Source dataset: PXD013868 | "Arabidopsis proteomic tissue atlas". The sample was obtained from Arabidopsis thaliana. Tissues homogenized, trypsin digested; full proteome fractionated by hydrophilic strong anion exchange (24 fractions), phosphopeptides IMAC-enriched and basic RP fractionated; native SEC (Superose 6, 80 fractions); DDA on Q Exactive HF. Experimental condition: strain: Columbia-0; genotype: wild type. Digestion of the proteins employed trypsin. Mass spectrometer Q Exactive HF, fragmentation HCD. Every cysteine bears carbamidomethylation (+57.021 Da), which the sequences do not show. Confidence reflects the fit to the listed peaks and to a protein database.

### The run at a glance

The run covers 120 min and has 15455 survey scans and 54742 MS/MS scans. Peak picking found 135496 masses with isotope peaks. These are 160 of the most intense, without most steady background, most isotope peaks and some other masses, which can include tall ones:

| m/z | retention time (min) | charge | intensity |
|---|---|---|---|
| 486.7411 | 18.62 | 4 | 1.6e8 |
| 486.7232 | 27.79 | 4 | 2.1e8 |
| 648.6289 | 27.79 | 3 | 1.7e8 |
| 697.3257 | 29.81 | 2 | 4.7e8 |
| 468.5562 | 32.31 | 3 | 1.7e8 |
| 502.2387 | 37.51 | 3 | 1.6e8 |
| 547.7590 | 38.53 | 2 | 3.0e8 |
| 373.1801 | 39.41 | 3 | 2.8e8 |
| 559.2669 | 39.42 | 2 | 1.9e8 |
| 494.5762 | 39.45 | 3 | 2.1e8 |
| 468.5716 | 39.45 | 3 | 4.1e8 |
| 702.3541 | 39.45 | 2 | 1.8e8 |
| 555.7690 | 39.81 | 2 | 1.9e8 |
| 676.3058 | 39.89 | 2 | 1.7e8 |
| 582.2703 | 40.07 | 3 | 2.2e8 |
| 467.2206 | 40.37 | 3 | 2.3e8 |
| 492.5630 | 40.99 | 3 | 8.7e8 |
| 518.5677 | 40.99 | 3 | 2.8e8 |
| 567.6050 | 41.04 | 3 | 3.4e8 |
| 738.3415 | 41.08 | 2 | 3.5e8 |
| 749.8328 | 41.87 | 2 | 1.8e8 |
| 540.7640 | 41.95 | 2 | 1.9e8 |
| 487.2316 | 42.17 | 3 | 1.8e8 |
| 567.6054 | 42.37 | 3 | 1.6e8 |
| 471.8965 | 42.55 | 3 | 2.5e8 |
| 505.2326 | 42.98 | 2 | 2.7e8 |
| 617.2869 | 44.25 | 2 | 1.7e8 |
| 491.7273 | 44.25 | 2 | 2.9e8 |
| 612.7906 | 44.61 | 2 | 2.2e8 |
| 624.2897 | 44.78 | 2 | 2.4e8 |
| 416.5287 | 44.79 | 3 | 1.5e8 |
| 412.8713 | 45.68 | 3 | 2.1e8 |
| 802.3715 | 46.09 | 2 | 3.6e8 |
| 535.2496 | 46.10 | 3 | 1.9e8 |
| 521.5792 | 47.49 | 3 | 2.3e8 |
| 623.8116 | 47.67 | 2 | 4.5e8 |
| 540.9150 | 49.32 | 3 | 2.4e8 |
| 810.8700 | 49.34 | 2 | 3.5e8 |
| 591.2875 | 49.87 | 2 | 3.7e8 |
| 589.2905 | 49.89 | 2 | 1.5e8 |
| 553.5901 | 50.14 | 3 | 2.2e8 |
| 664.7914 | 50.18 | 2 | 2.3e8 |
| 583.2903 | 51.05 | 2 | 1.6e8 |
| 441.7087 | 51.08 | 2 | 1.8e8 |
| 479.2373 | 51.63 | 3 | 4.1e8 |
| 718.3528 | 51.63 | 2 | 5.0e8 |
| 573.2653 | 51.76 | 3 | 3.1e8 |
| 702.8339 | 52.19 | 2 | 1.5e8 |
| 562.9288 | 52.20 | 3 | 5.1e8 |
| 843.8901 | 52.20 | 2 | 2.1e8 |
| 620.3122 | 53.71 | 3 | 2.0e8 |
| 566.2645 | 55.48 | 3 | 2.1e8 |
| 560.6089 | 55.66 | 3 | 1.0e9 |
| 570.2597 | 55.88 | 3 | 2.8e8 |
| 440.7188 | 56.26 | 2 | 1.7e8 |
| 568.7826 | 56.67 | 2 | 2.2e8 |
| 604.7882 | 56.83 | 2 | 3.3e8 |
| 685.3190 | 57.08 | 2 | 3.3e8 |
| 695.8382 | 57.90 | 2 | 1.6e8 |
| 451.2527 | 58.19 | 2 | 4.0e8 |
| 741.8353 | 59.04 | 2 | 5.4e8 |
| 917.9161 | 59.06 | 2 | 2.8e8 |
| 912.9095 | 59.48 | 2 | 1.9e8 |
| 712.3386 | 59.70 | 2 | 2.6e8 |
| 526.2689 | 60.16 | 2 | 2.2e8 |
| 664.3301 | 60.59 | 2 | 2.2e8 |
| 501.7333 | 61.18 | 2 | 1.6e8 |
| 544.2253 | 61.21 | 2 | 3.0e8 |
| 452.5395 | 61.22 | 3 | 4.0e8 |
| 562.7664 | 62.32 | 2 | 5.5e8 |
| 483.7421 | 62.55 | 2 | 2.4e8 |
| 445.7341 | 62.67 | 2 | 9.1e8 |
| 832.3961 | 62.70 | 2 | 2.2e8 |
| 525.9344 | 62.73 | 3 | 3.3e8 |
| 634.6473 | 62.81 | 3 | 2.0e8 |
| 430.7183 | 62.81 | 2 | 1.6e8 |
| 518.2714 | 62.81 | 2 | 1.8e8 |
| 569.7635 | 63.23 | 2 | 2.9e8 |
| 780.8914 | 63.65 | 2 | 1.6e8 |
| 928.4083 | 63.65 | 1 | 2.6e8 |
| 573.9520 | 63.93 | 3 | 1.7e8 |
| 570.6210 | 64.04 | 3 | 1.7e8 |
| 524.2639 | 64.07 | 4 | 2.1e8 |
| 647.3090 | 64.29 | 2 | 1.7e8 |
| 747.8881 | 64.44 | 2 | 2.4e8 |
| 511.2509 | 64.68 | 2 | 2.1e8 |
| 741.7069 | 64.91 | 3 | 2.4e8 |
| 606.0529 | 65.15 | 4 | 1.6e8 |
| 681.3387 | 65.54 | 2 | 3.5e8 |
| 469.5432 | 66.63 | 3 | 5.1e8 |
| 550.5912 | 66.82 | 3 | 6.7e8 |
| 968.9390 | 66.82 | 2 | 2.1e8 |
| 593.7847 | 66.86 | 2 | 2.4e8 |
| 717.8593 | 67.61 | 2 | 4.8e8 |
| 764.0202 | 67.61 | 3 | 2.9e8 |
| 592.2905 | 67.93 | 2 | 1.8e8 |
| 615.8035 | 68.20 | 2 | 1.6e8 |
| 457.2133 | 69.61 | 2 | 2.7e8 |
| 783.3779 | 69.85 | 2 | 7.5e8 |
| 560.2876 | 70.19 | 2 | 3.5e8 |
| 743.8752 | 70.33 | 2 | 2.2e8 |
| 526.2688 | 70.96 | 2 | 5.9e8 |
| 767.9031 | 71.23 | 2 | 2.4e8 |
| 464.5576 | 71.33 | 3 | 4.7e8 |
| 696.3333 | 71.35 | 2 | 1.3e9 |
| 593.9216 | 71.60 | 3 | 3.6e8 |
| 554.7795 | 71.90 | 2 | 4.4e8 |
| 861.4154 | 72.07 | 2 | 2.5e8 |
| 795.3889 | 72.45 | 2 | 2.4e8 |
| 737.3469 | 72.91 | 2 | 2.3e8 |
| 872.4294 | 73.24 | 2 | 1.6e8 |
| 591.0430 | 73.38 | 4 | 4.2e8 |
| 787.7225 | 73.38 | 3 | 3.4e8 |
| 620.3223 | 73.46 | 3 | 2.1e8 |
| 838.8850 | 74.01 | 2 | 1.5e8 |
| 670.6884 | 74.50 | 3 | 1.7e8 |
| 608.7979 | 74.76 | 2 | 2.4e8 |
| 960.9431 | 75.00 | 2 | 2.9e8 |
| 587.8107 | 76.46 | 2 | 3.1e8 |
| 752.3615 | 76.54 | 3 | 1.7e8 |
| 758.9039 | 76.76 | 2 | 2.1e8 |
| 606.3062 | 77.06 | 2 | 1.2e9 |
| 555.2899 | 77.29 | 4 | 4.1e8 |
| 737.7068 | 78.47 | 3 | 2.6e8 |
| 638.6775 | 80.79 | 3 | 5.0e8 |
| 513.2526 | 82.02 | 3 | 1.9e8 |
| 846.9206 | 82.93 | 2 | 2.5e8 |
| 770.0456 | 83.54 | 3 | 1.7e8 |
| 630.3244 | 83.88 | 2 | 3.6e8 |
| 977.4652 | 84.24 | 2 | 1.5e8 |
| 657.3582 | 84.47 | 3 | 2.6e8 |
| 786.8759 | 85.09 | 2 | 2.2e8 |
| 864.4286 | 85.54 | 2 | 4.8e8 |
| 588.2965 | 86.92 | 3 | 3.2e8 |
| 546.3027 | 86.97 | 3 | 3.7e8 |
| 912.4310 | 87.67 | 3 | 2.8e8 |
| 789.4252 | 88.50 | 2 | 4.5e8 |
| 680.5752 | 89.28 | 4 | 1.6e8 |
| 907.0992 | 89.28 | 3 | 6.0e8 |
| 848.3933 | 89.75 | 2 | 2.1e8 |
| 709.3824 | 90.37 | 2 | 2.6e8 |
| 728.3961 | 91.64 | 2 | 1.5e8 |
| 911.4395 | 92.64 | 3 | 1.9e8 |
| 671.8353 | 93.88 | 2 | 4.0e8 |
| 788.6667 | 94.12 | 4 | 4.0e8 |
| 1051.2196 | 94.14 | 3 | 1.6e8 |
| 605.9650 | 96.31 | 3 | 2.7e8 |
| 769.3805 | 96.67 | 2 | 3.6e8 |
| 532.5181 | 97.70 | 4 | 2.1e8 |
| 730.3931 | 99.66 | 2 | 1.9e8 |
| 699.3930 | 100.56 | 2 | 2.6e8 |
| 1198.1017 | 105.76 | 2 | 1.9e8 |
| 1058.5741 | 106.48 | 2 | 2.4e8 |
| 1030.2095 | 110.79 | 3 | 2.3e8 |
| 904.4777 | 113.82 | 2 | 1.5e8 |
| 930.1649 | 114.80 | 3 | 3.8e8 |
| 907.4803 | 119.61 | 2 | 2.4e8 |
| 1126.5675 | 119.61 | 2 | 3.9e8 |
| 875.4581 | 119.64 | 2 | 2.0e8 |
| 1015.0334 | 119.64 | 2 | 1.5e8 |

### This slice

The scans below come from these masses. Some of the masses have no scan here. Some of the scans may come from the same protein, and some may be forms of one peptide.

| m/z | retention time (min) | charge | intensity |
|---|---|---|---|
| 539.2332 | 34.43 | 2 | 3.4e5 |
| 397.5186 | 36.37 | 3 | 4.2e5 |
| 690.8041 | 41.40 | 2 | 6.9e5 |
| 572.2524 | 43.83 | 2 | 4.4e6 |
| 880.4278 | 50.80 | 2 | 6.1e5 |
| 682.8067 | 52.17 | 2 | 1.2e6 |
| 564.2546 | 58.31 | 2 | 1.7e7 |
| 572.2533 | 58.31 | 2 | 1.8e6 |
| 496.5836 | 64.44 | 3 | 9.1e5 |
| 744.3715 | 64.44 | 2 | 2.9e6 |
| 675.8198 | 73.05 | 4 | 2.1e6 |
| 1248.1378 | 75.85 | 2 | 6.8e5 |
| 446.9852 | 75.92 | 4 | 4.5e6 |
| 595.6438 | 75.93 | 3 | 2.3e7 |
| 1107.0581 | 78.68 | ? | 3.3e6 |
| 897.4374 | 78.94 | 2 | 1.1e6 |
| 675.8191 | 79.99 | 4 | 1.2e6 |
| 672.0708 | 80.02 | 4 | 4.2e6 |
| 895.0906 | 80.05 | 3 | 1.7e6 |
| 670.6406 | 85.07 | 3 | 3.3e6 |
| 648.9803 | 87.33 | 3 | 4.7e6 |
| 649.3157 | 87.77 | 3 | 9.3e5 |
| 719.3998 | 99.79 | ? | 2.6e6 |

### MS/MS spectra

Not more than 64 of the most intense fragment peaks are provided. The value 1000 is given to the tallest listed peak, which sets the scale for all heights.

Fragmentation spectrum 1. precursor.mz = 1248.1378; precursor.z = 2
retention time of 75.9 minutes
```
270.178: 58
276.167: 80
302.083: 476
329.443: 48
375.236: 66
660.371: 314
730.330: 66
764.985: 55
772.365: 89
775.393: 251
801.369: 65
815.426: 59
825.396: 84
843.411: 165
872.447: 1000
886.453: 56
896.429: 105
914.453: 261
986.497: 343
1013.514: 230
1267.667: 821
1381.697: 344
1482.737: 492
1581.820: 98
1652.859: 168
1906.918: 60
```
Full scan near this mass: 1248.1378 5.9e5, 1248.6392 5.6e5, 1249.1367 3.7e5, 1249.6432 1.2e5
Possible identities:
1) LLEEASEAAVTNPALNPN(deam)GEVVTR: 0.98
Protein: Protein ENHANCER OF LHP1 1 (EOL1, F4JF14)
What each peak is:
276.167: y2
375.236: y3
660.371: y6
772.365: b7
775.393: y7
825.396: b8-H2O
843.411: b8
872.447: y8
886.453: a9
896.429: b9-H2O
914.453: b9
986.497: y9
1013.514: b10
1267.667: y12
1381.697: y13
1482.737: y14
1581.820: y15
1652.859: y16

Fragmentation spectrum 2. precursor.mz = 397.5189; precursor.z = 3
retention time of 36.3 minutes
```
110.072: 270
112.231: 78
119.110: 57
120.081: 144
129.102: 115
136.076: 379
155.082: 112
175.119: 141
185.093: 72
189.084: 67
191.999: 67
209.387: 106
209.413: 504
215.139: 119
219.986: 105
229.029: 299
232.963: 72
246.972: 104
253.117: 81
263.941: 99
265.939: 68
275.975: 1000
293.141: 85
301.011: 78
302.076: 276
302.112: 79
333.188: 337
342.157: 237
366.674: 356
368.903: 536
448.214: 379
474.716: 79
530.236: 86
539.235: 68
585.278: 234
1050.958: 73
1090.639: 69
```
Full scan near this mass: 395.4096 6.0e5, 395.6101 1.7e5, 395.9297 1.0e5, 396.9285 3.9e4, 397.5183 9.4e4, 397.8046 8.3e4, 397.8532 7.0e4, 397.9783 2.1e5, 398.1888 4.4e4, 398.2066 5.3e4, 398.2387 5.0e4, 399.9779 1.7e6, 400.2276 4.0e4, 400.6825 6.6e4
Possible identities:
1) IETDFHDTGR: 0.99
Protein: Protein ENHANCER OF LHP1 1 (EOL1, F4JF14)
What each peak is:
110.072: imm. H
120.081: imm. F
175.119: y1
215.139: a2
293.141: y5 2+
333.188: y3
366.674: y6 2+
448.214: y4
474.716: y8 2+
530.236: y9-H2O 2+
539.235: y9 2+
585.278: y5

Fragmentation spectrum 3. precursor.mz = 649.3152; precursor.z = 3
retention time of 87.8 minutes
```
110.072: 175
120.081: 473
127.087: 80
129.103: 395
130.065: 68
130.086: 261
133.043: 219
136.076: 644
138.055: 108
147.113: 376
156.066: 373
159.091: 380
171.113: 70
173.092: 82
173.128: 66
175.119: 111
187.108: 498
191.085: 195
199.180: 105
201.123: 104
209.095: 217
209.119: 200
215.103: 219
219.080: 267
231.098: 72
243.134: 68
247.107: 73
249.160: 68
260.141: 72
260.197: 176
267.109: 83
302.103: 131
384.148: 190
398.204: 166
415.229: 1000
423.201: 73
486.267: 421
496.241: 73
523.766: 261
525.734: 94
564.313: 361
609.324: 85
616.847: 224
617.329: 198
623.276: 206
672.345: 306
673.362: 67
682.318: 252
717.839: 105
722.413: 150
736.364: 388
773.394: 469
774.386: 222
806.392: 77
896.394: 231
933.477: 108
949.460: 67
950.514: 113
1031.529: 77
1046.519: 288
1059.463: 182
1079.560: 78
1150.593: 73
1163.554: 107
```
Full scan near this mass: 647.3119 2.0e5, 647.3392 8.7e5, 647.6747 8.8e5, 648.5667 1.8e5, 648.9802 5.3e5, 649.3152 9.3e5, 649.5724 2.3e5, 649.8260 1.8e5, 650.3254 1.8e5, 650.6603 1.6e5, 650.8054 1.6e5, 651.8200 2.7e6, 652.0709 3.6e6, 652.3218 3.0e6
Possible identities:
1) GDHLEAICYLTWAPNGK at M+1: 0.99
Protein: Protein ENHANCER OF LHP1 1 (EOL1, F4JF14)
What each peak is:
110.072: imm. H
129.103: y1-H2O
130.086: y1-NH3
133.043: imm. C(cam)
136.076: imm. Y
147.113: y1
159.091: imm. W
187.108: y2-NH3
243.134: int. LE
398.204: y4-NH3
415.229: y4
423.201: b4
486.267: y5
623.276: b6
672.345: y6
736.364: b7
773.394: y7
896.394: b8
1031.529: y9-H2O
1059.463: b9

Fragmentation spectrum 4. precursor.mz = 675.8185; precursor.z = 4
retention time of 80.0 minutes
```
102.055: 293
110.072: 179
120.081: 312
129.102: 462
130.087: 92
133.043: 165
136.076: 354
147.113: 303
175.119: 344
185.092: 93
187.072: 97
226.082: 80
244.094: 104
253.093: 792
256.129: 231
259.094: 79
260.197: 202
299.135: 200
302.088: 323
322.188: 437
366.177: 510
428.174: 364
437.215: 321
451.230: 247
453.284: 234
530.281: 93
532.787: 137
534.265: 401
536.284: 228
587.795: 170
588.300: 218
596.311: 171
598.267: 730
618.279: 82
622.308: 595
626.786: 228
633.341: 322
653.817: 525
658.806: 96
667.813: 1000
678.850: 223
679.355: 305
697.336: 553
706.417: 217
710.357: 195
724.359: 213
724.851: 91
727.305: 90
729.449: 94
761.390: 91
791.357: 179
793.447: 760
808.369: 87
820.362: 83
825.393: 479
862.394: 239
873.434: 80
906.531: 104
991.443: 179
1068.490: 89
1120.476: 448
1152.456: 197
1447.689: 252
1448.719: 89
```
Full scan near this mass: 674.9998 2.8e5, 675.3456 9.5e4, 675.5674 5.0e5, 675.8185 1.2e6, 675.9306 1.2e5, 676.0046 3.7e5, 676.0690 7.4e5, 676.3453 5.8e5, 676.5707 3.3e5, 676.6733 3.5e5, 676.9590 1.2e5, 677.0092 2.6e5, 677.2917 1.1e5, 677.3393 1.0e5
Possible identities:
1) DHLAVVTHVSDCLPSNEQVM(ox)EFR at M+1: 0.99
Protein: Protein ENHANCER OF LHP1 1 (EOL1, F4JF14)
What each peak is:
102.055: imm. E
110.072: imm. H
120.081: imm. F
133.043: imm. C(cam)
175.119: y1
185.092: int. PS
226.082: int. NE-H2O
244.094: int. NE
253.093: b2
299.135: int. PSN
322.188: y2
366.177: b3
437.215: b4
451.230: y3
530.281: b10 2+
534.265: y4-CH4SO
536.284: b5
587.795: b11 2+
588.300: b11 2+ M+1
598.267: y4
618.279: y10-NH3 2+
626.786: y10 2+
633.341: y5-CH4SO
658.806: b12-H2O 2+
667.813: b12 2+
697.336: y5
724.359: b13 2+
761.390: y6-CH4SO
808.369: y6-NH3
825.393: y6
1068.490: y8
1447.689: b13

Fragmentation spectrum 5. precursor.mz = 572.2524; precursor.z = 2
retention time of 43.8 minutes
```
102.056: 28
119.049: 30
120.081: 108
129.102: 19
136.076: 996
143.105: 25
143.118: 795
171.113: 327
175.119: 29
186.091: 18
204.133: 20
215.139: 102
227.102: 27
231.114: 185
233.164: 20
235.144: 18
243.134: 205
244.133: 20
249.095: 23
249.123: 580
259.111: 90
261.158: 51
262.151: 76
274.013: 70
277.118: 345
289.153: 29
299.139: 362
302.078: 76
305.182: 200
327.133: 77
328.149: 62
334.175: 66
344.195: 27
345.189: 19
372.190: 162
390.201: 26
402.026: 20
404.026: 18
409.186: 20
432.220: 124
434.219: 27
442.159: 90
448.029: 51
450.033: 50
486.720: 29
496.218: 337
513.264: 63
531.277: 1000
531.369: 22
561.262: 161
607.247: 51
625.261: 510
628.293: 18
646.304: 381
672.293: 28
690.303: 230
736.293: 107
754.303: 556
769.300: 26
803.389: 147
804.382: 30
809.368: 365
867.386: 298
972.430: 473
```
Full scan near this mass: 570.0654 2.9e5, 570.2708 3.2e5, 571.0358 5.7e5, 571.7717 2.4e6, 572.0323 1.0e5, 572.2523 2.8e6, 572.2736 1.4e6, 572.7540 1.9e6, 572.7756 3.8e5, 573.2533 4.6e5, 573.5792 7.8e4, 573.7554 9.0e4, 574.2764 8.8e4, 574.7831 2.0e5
Possible identities:
1) EFLEESM(ox)SR: 0.99
Protein: Exocyst complex component EXO70B1 (EXO70B1, Q9FGH9)
What each peak is:
102.056: a1
120.081: imm. F
175.119: y1
249.123: a2
259.111: b2-H2O
262.151: y2
277.118: b2
345.189: y3-CH4SO
372.190: b3-H2O
390.201: b3
409.186: y3
432.220: y4-CH4SO
496.218: y4
561.262: y5-CH4SO
607.247: y5-H2O
625.261: y5
690.303: y6-CH4SO
736.293: y6-H2O
754.303: y6
803.389: y7-CH4SO
867.386: y7
Likely also present: AVYYDPETGK, 2+, precursor 571.77. Ions: b2 171.113, y2 204.133, y3 305.182, b3 334.175, y5 531.277, y6 646.304, y7 809.368, y8 972.430

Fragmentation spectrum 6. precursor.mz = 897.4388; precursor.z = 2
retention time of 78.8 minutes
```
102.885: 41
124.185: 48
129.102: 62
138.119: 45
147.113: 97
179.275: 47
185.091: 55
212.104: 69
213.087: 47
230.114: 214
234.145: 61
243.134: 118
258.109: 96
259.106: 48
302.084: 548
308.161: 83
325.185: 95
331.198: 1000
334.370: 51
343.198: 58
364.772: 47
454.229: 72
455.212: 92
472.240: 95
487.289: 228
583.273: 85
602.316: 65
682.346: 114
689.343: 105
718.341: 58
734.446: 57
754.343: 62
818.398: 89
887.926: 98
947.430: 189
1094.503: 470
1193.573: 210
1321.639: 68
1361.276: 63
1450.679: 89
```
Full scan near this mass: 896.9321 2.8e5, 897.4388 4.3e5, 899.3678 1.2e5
Possible identities:
1) QTLEQVFEESN(deam)GVPSK at M+1: 0.90
Protein: Exocyst complex component EXO70B1 (EXO70B1, Q9FGH9)
What each peak is:
129.102: y1-H2O
147.113: y1
185.091: int. PS
212.104: b2-H2O
213.087: b2-NH3
230.114: b2
234.145: y2
243.134: int. LE
258.109: int. EQ
325.185: b3-H2O
331.198: y3
343.198: b3
454.229: b4-H2O
455.212: b4-NH3
472.240: b4
487.289: y5
583.273: b5-NH3
602.316: y6
682.346: b6-NH3
689.343: y7
818.398: y8
887.926: parent-H2O 2+
947.430: y9
1094.503: y10
1193.573: y11
1321.639: y12
1450.679: y13

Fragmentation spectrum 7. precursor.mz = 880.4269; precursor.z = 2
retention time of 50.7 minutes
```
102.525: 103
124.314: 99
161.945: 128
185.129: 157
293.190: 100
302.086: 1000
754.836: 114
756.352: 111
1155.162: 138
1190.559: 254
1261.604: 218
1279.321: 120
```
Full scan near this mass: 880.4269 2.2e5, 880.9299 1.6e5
Possible identities:
1) LAEGQAGEDGSGVATLER: 0.60
Protein: Exocyst complex component EXO70B1 (EXO70B1, Q9FGH9), if the peptide is right
What each peak is:
185.129: b2
756.352: b8
1190.559: y12
1261.604: y13

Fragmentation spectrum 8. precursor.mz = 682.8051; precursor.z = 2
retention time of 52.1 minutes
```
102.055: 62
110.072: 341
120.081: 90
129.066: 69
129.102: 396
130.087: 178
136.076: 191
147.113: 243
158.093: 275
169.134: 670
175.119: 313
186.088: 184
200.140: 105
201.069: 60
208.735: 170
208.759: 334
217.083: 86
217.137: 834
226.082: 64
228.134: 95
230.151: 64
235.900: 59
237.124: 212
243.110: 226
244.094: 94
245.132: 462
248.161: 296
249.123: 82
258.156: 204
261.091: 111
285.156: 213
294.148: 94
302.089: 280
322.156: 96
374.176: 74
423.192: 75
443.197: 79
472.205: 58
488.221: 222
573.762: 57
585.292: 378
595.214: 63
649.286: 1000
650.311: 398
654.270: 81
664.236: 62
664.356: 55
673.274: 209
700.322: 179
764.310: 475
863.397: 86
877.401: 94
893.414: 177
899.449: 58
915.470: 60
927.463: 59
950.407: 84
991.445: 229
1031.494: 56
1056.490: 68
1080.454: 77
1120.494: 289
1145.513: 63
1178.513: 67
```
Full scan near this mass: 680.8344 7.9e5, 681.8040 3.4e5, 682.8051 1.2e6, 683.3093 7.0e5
Possible identities:
1) LMENIDPEEM(ox)K: 0.99
Protein: ER membrane protein complex subunit 7 homolog (At4g32130, Q8VY97)
What each peak is:
102.055: imm. E
129.102: y1-H2O
130.087: y1-NH3
147.113: y1
217.137: a2
230.151: y2-CH4SO
245.132: b2
294.148: y2
374.176: b3
423.192: y3
472.205: int. ENID
488.221: b4
585.292: y5-CH4SO
649.286: y5
764.310: y6
877.401: y7
991.445: y8
1056.490: y9-CH4SO
1120.494: y9

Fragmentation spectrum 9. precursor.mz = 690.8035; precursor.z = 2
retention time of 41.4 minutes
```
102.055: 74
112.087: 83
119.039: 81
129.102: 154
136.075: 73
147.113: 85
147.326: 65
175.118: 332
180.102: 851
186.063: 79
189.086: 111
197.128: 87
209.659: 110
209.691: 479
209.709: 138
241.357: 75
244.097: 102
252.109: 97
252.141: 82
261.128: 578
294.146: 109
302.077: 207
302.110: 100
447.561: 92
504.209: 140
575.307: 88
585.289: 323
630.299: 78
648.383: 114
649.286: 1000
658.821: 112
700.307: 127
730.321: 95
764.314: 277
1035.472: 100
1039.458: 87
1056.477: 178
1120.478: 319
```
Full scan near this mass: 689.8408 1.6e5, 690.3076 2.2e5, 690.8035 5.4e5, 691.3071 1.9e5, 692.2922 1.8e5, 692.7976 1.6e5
Compared with scan 8, the neutral mass is about 16.00 Da heavier. Recurring here: scan 8's y1, y2, y5, y6 and y9. Shifted by that mass: scan 8's b2 to 261.128, b4 to 504.209.
Possible identities:
1) LM(ox)ENIDPEEM(ox)K: 0.99
Protein: ER membrane protein complex subunit 7 homolog (At4g32130, Q8VY97)
What each peak is:
102.055: imm. E
129.102: y1-H2O
147.113: y1
197.128: b2-CH4SO
261.128: b2
294.146: y2
504.209: b4
585.289: y5-CH4SO
649.286: y5
764.314: y6
1056.477: y9-CH4SO
1120.478: y9

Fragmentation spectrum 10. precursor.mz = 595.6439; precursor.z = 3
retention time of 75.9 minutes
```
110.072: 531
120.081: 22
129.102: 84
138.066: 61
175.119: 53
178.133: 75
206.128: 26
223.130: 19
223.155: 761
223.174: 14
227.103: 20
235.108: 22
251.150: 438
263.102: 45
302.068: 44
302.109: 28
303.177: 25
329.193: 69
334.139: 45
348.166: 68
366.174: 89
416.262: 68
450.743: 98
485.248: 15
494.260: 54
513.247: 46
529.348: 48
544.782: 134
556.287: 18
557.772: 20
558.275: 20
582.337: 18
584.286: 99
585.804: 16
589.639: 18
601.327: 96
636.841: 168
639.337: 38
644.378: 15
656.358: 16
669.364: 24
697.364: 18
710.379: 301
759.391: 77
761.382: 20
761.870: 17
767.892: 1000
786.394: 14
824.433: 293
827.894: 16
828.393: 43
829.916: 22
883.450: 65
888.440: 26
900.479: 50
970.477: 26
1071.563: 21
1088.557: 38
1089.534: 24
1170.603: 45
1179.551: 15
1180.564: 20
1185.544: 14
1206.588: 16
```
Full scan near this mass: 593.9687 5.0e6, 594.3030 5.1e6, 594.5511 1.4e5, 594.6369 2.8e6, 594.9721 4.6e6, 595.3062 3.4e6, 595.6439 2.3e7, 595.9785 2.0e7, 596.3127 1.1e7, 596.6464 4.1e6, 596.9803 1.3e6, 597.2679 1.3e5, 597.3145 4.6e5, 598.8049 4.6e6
Possible identities:
1) HIDFALTSPFGGGRPGR: 0.99
Protein: Small ribosomal subunit protein uS4z (RPS9B, Q9LXG1)
What each peak is:
110.072: imm. H
120.081: imm. F
175.119: y1
223.155: a2
235.108: int. DF-CO
251.150: b2
263.102: int. DF
329.193: y3
334.139: int. DFA
348.166: b3-H2O
366.174: b3
450.743: y9 2+
485.248: y10-H2O 2+
494.260: y10 2+
513.247: b4
544.782: y11 2+
556.287: b10-H2O 2+
584.286: b5
589.639: parent-H2O 3+
601.327: y12 2+
636.841: y13 2+
639.337: y7-NH3
656.358: y7
697.364: b6
710.379: y14 2+
767.892: y15 2+
786.394: y8-NH3
824.433: y16 2+
883.450: y9-NH3
900.479: y9
970.477: y10-NH3
1088.557: y11
Likely also present: IKGPWSPEEDDLLQR, 3+, precursor 594.97. Ions: y2 303.177, y3 416.262, y4 529.348, b5 582.337, y7 888.440

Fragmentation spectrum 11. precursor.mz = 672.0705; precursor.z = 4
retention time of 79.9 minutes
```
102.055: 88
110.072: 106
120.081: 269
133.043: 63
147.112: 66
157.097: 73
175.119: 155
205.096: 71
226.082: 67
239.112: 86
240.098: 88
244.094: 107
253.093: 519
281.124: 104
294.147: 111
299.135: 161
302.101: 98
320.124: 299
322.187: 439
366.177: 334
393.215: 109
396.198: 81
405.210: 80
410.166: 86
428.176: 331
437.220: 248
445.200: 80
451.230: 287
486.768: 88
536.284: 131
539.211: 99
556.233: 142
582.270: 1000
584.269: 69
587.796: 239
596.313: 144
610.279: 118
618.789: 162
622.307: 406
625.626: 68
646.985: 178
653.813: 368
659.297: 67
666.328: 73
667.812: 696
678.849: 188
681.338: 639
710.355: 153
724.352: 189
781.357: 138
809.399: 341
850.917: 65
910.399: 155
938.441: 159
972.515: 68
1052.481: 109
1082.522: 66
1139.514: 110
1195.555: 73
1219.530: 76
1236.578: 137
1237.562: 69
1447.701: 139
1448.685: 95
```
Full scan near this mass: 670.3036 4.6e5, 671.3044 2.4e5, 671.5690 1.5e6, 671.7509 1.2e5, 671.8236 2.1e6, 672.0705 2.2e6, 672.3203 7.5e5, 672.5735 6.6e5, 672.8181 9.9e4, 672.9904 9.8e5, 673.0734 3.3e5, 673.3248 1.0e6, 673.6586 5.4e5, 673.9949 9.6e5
Possible identities:
1) DHLAVVTHVSDCLPSNEQVMEFR at M+2: 0.99
Protein: Protein ENHANCER OF LHP1 1 (EOL1, F4JF14)
What each peak is:
102.055: imm. E
110.072: imm. H
120.081: imm. F
133.043: imm. C(cam)
175.119: y1
226.082: int. NE-H2O
239.112: int. TH
244.094: int. NE
253.093: b2
281.124: int. PSN-H2O
299.135: int. PSN
322.187: y2
366.177: b3
396.198: y6-H2O 2+
428.176: int. PSNE
451.230: y3
486.768: b9 2+
536.284: b5
556.233: int. PSNEQ
582.270: y4
587.796: b11 2+
610.279: y10-NH3 2+
618.789: y10 2+
625.626: b17 3+
666.328: y11-H2O 2+
667.812: b12 2+
681.338: y5
724.352: b13 2+
809.399: y6
938.441: y7
1052.481: y8
1139.514: y9
1219.530: y10-NH3
1236.578: y10
1447.701: b13

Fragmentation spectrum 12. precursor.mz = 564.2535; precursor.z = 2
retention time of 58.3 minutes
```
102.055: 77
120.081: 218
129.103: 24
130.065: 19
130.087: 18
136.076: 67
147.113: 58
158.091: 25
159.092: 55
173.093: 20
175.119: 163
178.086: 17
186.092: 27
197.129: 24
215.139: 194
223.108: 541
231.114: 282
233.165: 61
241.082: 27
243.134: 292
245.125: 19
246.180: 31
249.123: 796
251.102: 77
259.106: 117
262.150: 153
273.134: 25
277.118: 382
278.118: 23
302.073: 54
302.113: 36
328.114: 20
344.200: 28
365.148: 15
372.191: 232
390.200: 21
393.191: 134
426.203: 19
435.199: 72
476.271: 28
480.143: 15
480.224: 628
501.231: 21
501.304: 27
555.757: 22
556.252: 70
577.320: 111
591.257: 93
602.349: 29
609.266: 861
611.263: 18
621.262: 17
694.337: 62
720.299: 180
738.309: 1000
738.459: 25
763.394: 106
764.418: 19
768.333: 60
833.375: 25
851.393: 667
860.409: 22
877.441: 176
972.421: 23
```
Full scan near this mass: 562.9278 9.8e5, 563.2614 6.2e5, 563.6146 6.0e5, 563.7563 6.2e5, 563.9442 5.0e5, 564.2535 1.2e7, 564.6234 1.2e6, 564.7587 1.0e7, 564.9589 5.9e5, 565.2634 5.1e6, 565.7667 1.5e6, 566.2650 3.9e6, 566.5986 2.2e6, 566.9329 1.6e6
Relative to scan 5, this peptide measures about 16.00 Da lighter. Recurring here: scan 5's b2, b3, y1 and y2. Moved by the same mass: that scan's y3 to 393.191, y4 to 480.224, y5 to 609.266, y6 to 738.309, y7 to 851.393.
Possible identities:
1) EFLEESMSR: 0.99
Protein: Exocyst complex component EXO70B1 (EXO70B1, Q9FGH9)
What each peak is:
102.055: a1
120.081: imm. F
158.091: y1-NH3
175.119: y1
215.139: int. LE-CO
243.134: int. LE
245.125: y2-NH3
249.123: a2
259.106: b2-H2O
262.150: y2
277.118: b2
372.191: b3-H2O
390.200: b3
393.191: y3
426.203: y7 2+
480.224: y4
501.231: b4-H2O
591.257: y5-H2O
609.266: y5
720.299: y6-H2O
738.309: y6
833.375: y7-H2O
851.393: y7

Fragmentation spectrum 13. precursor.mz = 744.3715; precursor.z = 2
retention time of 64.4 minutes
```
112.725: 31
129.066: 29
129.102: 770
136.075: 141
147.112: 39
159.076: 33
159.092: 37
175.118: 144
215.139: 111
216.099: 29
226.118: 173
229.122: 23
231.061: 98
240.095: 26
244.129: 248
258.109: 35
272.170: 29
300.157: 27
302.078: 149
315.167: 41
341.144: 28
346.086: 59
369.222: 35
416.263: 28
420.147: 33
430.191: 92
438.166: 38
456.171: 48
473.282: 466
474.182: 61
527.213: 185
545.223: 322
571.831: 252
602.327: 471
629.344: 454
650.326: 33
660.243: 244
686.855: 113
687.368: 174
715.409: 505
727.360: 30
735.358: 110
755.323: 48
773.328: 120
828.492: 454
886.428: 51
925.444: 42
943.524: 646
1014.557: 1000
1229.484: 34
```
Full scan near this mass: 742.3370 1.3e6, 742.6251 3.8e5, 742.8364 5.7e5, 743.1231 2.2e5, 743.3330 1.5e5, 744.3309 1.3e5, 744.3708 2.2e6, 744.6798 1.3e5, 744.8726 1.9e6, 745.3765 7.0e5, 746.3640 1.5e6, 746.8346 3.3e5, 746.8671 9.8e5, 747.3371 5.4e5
Possible identities:
1) DDDKADLLEGGLAR: 0.99
Protein: Protein REDUCED WALL ACETYLATION 1 (RWA1, Q8L7C8)
What each peak is:
175.118: y1
231.061: b2
244.129: int. DK
300.157: int. ADL
315.167: int. DKA
346.086: b3
416.263: y4
430.191: int. DDKA
456.171: b4-H2O
473.282: y5
474.182: b4
527.213: b5-H2O
545.223: b5
571.831: y11 2+
602.327: y6
629.344: y12 2+
660.243: b6
686.855: y13 2+
715.409: y7
735.358: parent-H2O 2+
755.323: b7-H2O
773.328: b7
828.492: y8
886.428: b8
943.524: y9
1014.557: y10

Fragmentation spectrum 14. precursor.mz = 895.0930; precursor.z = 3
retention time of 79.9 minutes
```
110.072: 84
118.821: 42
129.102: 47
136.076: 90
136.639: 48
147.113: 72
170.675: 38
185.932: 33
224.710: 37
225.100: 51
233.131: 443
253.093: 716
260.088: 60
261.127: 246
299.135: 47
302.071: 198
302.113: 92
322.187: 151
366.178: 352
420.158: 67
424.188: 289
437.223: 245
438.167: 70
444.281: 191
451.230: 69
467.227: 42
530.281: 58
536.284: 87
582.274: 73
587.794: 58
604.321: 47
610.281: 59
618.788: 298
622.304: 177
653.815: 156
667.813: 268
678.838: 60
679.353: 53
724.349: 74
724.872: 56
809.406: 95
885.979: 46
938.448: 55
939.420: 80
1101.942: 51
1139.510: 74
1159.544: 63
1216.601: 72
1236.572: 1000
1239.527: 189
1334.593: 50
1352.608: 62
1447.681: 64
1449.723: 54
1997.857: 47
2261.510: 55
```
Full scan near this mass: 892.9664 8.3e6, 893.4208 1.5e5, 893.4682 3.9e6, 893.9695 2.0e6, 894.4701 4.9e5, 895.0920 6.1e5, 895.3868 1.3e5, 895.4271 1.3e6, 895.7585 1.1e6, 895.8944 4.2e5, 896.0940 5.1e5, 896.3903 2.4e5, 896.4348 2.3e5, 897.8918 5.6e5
Possible identities:
1) DHLAVVTHVSDCLPSNEQVMEFR: 0.99
Protein: Protein ENHANCER OF LHP1 1 (EOL1, F4JF14)
What each peak is:
110.072: imm. H
225.100: a2
253.093: b2
299.135: int. PSN
322.187: y2
366.178: b3
451.230: y3
530.281: b10 2+
536.284: b5
582.274: y4
587.794: b11 2+
610.281: y10-NH3 2+
618.788: y10 2+
667.813: b12 2+
724.349: b13 2+
809.406: y6
938.448: y7
1139.510: y9
1159.544: y20 2+
1236.572: y10
1334.593: b12
1447.681: b13

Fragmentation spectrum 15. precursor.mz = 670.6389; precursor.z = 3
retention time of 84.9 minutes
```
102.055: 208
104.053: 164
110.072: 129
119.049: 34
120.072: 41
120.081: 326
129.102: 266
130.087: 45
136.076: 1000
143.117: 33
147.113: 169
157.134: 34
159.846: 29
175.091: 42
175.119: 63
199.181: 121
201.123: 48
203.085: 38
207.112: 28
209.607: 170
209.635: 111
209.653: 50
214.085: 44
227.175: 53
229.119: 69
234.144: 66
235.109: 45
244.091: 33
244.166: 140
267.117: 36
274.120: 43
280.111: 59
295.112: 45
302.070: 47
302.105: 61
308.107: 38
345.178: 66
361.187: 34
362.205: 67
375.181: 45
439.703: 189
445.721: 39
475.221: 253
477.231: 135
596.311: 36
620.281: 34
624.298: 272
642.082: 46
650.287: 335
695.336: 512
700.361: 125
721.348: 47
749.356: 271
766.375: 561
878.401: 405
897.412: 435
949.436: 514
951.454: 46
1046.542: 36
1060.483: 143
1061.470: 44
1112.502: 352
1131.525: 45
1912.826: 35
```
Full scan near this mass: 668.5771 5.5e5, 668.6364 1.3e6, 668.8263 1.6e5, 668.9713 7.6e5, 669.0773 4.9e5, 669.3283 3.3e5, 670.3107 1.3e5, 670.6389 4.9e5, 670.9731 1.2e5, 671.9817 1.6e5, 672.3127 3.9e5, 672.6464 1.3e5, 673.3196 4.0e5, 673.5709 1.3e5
Possible identities:
1) RAYDSGVEAYMAAFDQSK at M+1: 0.99
Protein: Guanylate-binding family protein (GBPL3, F4KG14)
What each peak is:
102.055: imm. E
104.053: imm. M
120.081: imm. F
129.102: y1-H2O
130.087: y1-NH3
136.076: imm. Y
147.113: y1
175.091: int. MA-CO
201.123: int. VE-CO
203.085: int. MA
207.112: int. AY-CO
229.119: int. VE
234.144: y2
235.109: int. AY
244.091: int. DQ
267.117: int. YM-CO
274.120: int. MAA
295.112: int. YM
345.178: y3-NH3
362.205: y3
375.181: b7 2+
439.703: b8 2+
475.221: b9 2+
477.231: y4
624.298: y5
650.287: b6
695.336: y6
749.356: b7
766.375: y7
878.401: b8
897.412: y8
949.436: b9
1060.483: y9
1112.502: b10
1131.525: y10

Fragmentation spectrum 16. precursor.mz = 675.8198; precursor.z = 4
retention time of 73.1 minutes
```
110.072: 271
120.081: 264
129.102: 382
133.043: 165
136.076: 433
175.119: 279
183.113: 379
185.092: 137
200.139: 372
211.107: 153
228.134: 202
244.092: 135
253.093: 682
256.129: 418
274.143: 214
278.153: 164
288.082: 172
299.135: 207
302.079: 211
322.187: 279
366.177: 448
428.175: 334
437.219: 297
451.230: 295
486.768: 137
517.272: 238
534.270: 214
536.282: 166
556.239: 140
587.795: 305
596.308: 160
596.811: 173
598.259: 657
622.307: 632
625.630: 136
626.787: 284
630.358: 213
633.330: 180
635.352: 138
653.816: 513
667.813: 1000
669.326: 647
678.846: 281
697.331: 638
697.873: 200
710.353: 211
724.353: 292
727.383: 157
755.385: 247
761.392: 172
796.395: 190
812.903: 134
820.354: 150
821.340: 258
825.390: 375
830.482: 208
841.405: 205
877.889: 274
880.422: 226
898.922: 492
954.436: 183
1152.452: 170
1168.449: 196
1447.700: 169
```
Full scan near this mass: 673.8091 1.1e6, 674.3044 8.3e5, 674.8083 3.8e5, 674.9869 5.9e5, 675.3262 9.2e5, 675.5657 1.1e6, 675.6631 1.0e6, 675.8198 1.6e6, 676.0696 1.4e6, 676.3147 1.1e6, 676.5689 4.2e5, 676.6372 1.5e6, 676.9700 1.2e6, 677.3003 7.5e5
Possible identities:
1) DHLAVVTHVSDCLPSNEQVM(ox)EFR at M+1: 0.99
Protein: Protein ENHANCER OF LHP1 1 (EOL1, F4JF14)
What each peak is:
110.072: imm. H
120.081: imm. F
133.043: imm. C(cam)
175.119: y1
253.093: b2
299.135: int. PSN
322.187: y2
366.177: b3
428.175: int. PSNE
437.219: b4
451.230: y3
486.768: b9 2+
534.270: y4-CH4SO
536.282: b5
556.239: int. PSNEQ
587.795: b11 2+
598.259: y4
625.630: b17 3+
626.787: y10 2+
635.352: b6
667.813: b12 2+
697.331: y5
724.353: b13 2+
761.392: y6-CH4SO
825.390: y6
954.436: y7
1447.700: b13

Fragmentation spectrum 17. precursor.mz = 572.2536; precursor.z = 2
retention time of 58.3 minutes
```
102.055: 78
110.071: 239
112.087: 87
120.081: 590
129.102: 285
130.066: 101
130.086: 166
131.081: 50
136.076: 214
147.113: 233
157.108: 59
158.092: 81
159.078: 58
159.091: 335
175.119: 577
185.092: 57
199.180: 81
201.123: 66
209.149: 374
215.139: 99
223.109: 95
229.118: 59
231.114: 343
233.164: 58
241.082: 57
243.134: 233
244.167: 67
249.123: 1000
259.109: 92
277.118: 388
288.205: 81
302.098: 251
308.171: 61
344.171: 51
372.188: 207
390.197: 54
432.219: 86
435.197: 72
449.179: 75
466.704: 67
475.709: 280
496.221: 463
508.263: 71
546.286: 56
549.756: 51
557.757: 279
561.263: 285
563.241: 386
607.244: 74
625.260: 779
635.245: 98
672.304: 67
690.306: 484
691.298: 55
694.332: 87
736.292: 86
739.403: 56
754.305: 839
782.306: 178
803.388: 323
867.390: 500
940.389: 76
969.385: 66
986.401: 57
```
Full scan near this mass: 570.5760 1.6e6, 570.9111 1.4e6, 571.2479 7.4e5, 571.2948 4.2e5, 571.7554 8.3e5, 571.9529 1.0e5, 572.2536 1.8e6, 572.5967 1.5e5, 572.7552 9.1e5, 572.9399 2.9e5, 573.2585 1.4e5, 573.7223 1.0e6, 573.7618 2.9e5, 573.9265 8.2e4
The same precursor as scan 5, but 15 min later. Recurring here: that scan's b2, b3, y1, y4, y5, y6 and y7.
Possible identities:
1) EFLEESM(ox)SR: 0.99
Protein: Exocyst complex component EXO70B1 (EXO70B1, Q9FGH9)
What each peak is:
102.055: a1
112.087: imm. R-NH3
120.081: imm. F
157.108: y1-H2O
158.092: y1-NH3
175.119: y1
215.139: int. LE-CO
243.134: int. LE
249.123: a2
259.109: b2-H2O
277.118: b2
372.188: b3-H2O
390.197: b3
432.219: y4-CH4SO
496.221: y4
561.263: y5-CH4SO
563.241: parent-H2O 2+
607.244: y5-H2O
625.260: y5
690.306: y6-CH4SO
736.292: y6-H2O
754.305: y6
803.388: y7-CH4SO
867.390: y7
969.385: b8

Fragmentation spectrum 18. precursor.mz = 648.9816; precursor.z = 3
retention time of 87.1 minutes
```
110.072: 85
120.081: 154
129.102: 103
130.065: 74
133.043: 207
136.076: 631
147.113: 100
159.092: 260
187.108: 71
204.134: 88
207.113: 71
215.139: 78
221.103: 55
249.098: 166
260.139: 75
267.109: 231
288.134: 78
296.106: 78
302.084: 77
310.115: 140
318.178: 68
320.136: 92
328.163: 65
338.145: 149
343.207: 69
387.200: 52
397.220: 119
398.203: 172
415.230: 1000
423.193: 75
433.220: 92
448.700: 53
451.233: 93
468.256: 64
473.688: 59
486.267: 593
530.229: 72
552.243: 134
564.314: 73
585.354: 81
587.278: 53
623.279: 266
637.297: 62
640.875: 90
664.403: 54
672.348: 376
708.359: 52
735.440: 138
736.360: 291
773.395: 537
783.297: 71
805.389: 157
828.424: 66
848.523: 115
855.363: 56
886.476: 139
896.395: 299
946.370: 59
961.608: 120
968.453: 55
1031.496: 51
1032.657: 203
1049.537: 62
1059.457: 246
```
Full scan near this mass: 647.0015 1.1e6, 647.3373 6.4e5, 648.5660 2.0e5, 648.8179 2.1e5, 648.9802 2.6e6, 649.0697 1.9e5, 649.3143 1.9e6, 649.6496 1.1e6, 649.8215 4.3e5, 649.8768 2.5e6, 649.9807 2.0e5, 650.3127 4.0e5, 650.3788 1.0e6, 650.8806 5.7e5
Possible identities:
1) GDHLEAICYLTWAPNGK: 0.99
Protein: Protein ENHANCER OF LHP1 1 (EOL1, F4JF14)
What each peak is:
110.072: imm. H
129.102: y1-H2O
133.043: imm. C(cam)
136.076: imm. Y
147.113: y1
159.092: imm. W
187.108: y2-NH3
204.134: y2
215.139: int. LT
260.139: int. TW-CO
288.134: int. TW
310.115: b3
318.178: y3
328.163: y6-NH3 2+
387.200: y7 2+
397.220: y4-H2O
398.203: y4-NH3
415.230: y4
448.700: b8 2+
486.267: y5
530.229: b9 2+
552.243: b5
623.279: b6
637.297: b11 2+
672.348: y6
736.360: b7
773.395: y7
886.476: y8
896.395: b8
1049.537: y9
1059.457: b9
Likely also present: EHALLAFTLGVK, 2+, precursor 649.88. Ions: b2 267.109, b3 338.145, b4 451.233, b5 564.314, y6 664.403, y7 735.440, y8 848.523, y9 961.608

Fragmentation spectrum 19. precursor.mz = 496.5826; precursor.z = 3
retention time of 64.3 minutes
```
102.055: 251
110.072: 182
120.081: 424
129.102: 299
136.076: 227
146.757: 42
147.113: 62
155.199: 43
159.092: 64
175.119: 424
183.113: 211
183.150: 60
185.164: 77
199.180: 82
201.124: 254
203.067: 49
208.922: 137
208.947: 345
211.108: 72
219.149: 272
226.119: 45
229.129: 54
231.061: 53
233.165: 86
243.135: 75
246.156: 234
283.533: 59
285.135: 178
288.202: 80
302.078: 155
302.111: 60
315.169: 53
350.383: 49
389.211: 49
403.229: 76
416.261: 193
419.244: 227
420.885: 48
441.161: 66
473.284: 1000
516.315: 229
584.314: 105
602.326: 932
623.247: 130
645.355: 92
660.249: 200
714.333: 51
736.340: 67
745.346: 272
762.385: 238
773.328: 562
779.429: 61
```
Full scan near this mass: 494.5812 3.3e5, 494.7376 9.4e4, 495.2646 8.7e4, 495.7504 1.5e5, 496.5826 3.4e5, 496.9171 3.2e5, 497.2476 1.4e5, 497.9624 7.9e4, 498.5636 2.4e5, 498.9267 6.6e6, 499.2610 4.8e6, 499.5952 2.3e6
Same neutral mass as scan 13, at another charge and at about the same time. Shared peaks include scan 13's b2, b6, b7, y1, y4, y5 and y6.
Possible identities:
1) DDDKADLLEGGLAR: 0.99
Protein: Protein REDUCED WALL ACETYLATION 1 (RWA1, Q8L7C8)
What each peak is:
102.055: imm. E
175.119: y1
203.067: a2
229.129: y2-NH3
231.061: b2
243.135: int. LE
246.156: y2
315.169: int. DKA
416.261: y4
473.284: y5
584.314: y6-H2O
602.326: y6
660.249: b6
773.328: b7

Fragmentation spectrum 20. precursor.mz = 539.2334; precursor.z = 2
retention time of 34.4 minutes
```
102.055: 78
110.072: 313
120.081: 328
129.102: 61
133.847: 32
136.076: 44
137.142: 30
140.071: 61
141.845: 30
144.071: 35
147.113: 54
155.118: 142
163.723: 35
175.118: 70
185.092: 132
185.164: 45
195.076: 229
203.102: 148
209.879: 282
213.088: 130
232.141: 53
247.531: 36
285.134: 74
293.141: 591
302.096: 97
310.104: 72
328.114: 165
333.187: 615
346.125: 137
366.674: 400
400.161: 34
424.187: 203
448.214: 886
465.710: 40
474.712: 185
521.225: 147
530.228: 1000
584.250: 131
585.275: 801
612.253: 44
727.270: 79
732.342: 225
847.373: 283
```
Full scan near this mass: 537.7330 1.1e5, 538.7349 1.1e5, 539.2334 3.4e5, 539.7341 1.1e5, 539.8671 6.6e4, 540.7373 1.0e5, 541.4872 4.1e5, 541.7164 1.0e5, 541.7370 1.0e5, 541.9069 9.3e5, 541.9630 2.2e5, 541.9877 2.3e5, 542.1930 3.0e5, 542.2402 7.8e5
Against scan 2, this peptide measures about 113.08 Da lighter. The peaks in common include scan 2's y1, y3, y4, y5, y5 2+, y6 2+ and y8 2+.
Possible identities:
1) ETDFHDTGR: 0.99
Protein: Protein ENHANCER OF LHP1 1 (EOL1, F4JF14)
What each peak is:
102.055: a1
110.072: imm. H
120.081: imm. F
175.118: y1
203.102: a2
213.088: b2-H2O
232.141: y2
285.134: int. FH
293.141: y5 2+
328.114: b3-H2O
333.187: y3
346.125: b3
366.674: y6 2+
400.161: int. DFH
424.187: y7 2+
448.214: y4
465.710: y8-H2O 2+
474.712: y8 2+
530.228: parent-H2O 2+
585.275: y5
727.270: b6-H2O
732.342: y6
847.373: y7

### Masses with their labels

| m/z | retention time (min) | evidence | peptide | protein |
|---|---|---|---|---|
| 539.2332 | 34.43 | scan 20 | ETDFHDTGR | EOL1 |
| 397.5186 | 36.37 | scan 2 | IETDFHDTGR | EOL1 |
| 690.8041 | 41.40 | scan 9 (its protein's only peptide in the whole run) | LM(ox)ENIDPEEM(ox)K | At4g32130 (rests on one peptide) |
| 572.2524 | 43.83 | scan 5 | EFLEESM(ox)SR | EXO70B1 |
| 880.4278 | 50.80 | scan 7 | LAEGQAGEDGSGVATLER (uncertain) | EXO70B1, if the peptide is right |
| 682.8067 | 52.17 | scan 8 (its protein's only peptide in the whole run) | LMENIDPEEM(ox)K | At4g32130 (rests on one peptide) |
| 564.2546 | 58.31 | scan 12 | EFLEESMSR | EXO70B1 |
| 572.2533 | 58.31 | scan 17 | EFLEESM(ox)SR | EXO70B1 |
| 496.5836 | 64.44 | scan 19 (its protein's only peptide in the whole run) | DDDKADLLEGGLAR | RWA1 (rests on one peptide) |
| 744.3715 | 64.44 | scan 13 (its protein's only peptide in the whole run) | DDDKADLLEGGLAR | RWA1 (rests on one peptide) |
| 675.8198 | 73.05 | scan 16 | DHLAVVTHVSDCLPSNEQVM(ox)EFR at M+1 | EOL1 |
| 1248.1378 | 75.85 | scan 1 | LLEEASEAAVTNPALNPN(deam)GEVVTR | EOL1 |
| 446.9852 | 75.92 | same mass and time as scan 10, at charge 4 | HIDFALTSPFGGGRPGR | RPS9B |
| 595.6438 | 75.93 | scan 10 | HIDFALTSPFGGGRPGR | RPS9B |
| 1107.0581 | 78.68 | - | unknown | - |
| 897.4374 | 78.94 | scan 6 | QTLEQVFEESN(deam)GVPSK at M+1 | EXO70B1 |
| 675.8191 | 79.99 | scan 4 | DHLAVVTHVSDCLPSNEQVM(ox)EFR at M+1 | EOL1 |
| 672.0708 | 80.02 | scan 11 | DHLAVVTHVSDCLPSNEQVMEFR at M+2 | EOL1 |
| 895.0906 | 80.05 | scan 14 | DHLAVVTHVSDCLPSNEQVMEFR | EOL1 |
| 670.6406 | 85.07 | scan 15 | RAYDSGVEAYMAAFDQSK at M+1 | GBPL3 |
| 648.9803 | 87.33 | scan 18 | GDHLEAICYLTWAPNGK | EOL1 |
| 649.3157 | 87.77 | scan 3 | GDHLEAICYLTWAPNGK at M+1 | EOL1 |
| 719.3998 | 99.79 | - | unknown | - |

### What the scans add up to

- Scans 1, 2, 3, 4, 11, 14, 16, 18 and 20: 5 peptides of Protein ENHANCER OF LHP1 1 (EOL1, F4JF14). These scans cover residues 235-251, 467-476, 583-605 and 826-849 of its 953 residues.
- Scans 5, 6, 12 and 17: 2 peptides of Exocyst complex component EXO70B1 (EXO70B1, Q9FGH9). These scans cover residues 233-241 and 417-432 of its 624 residues. Scan 7 may belong here too.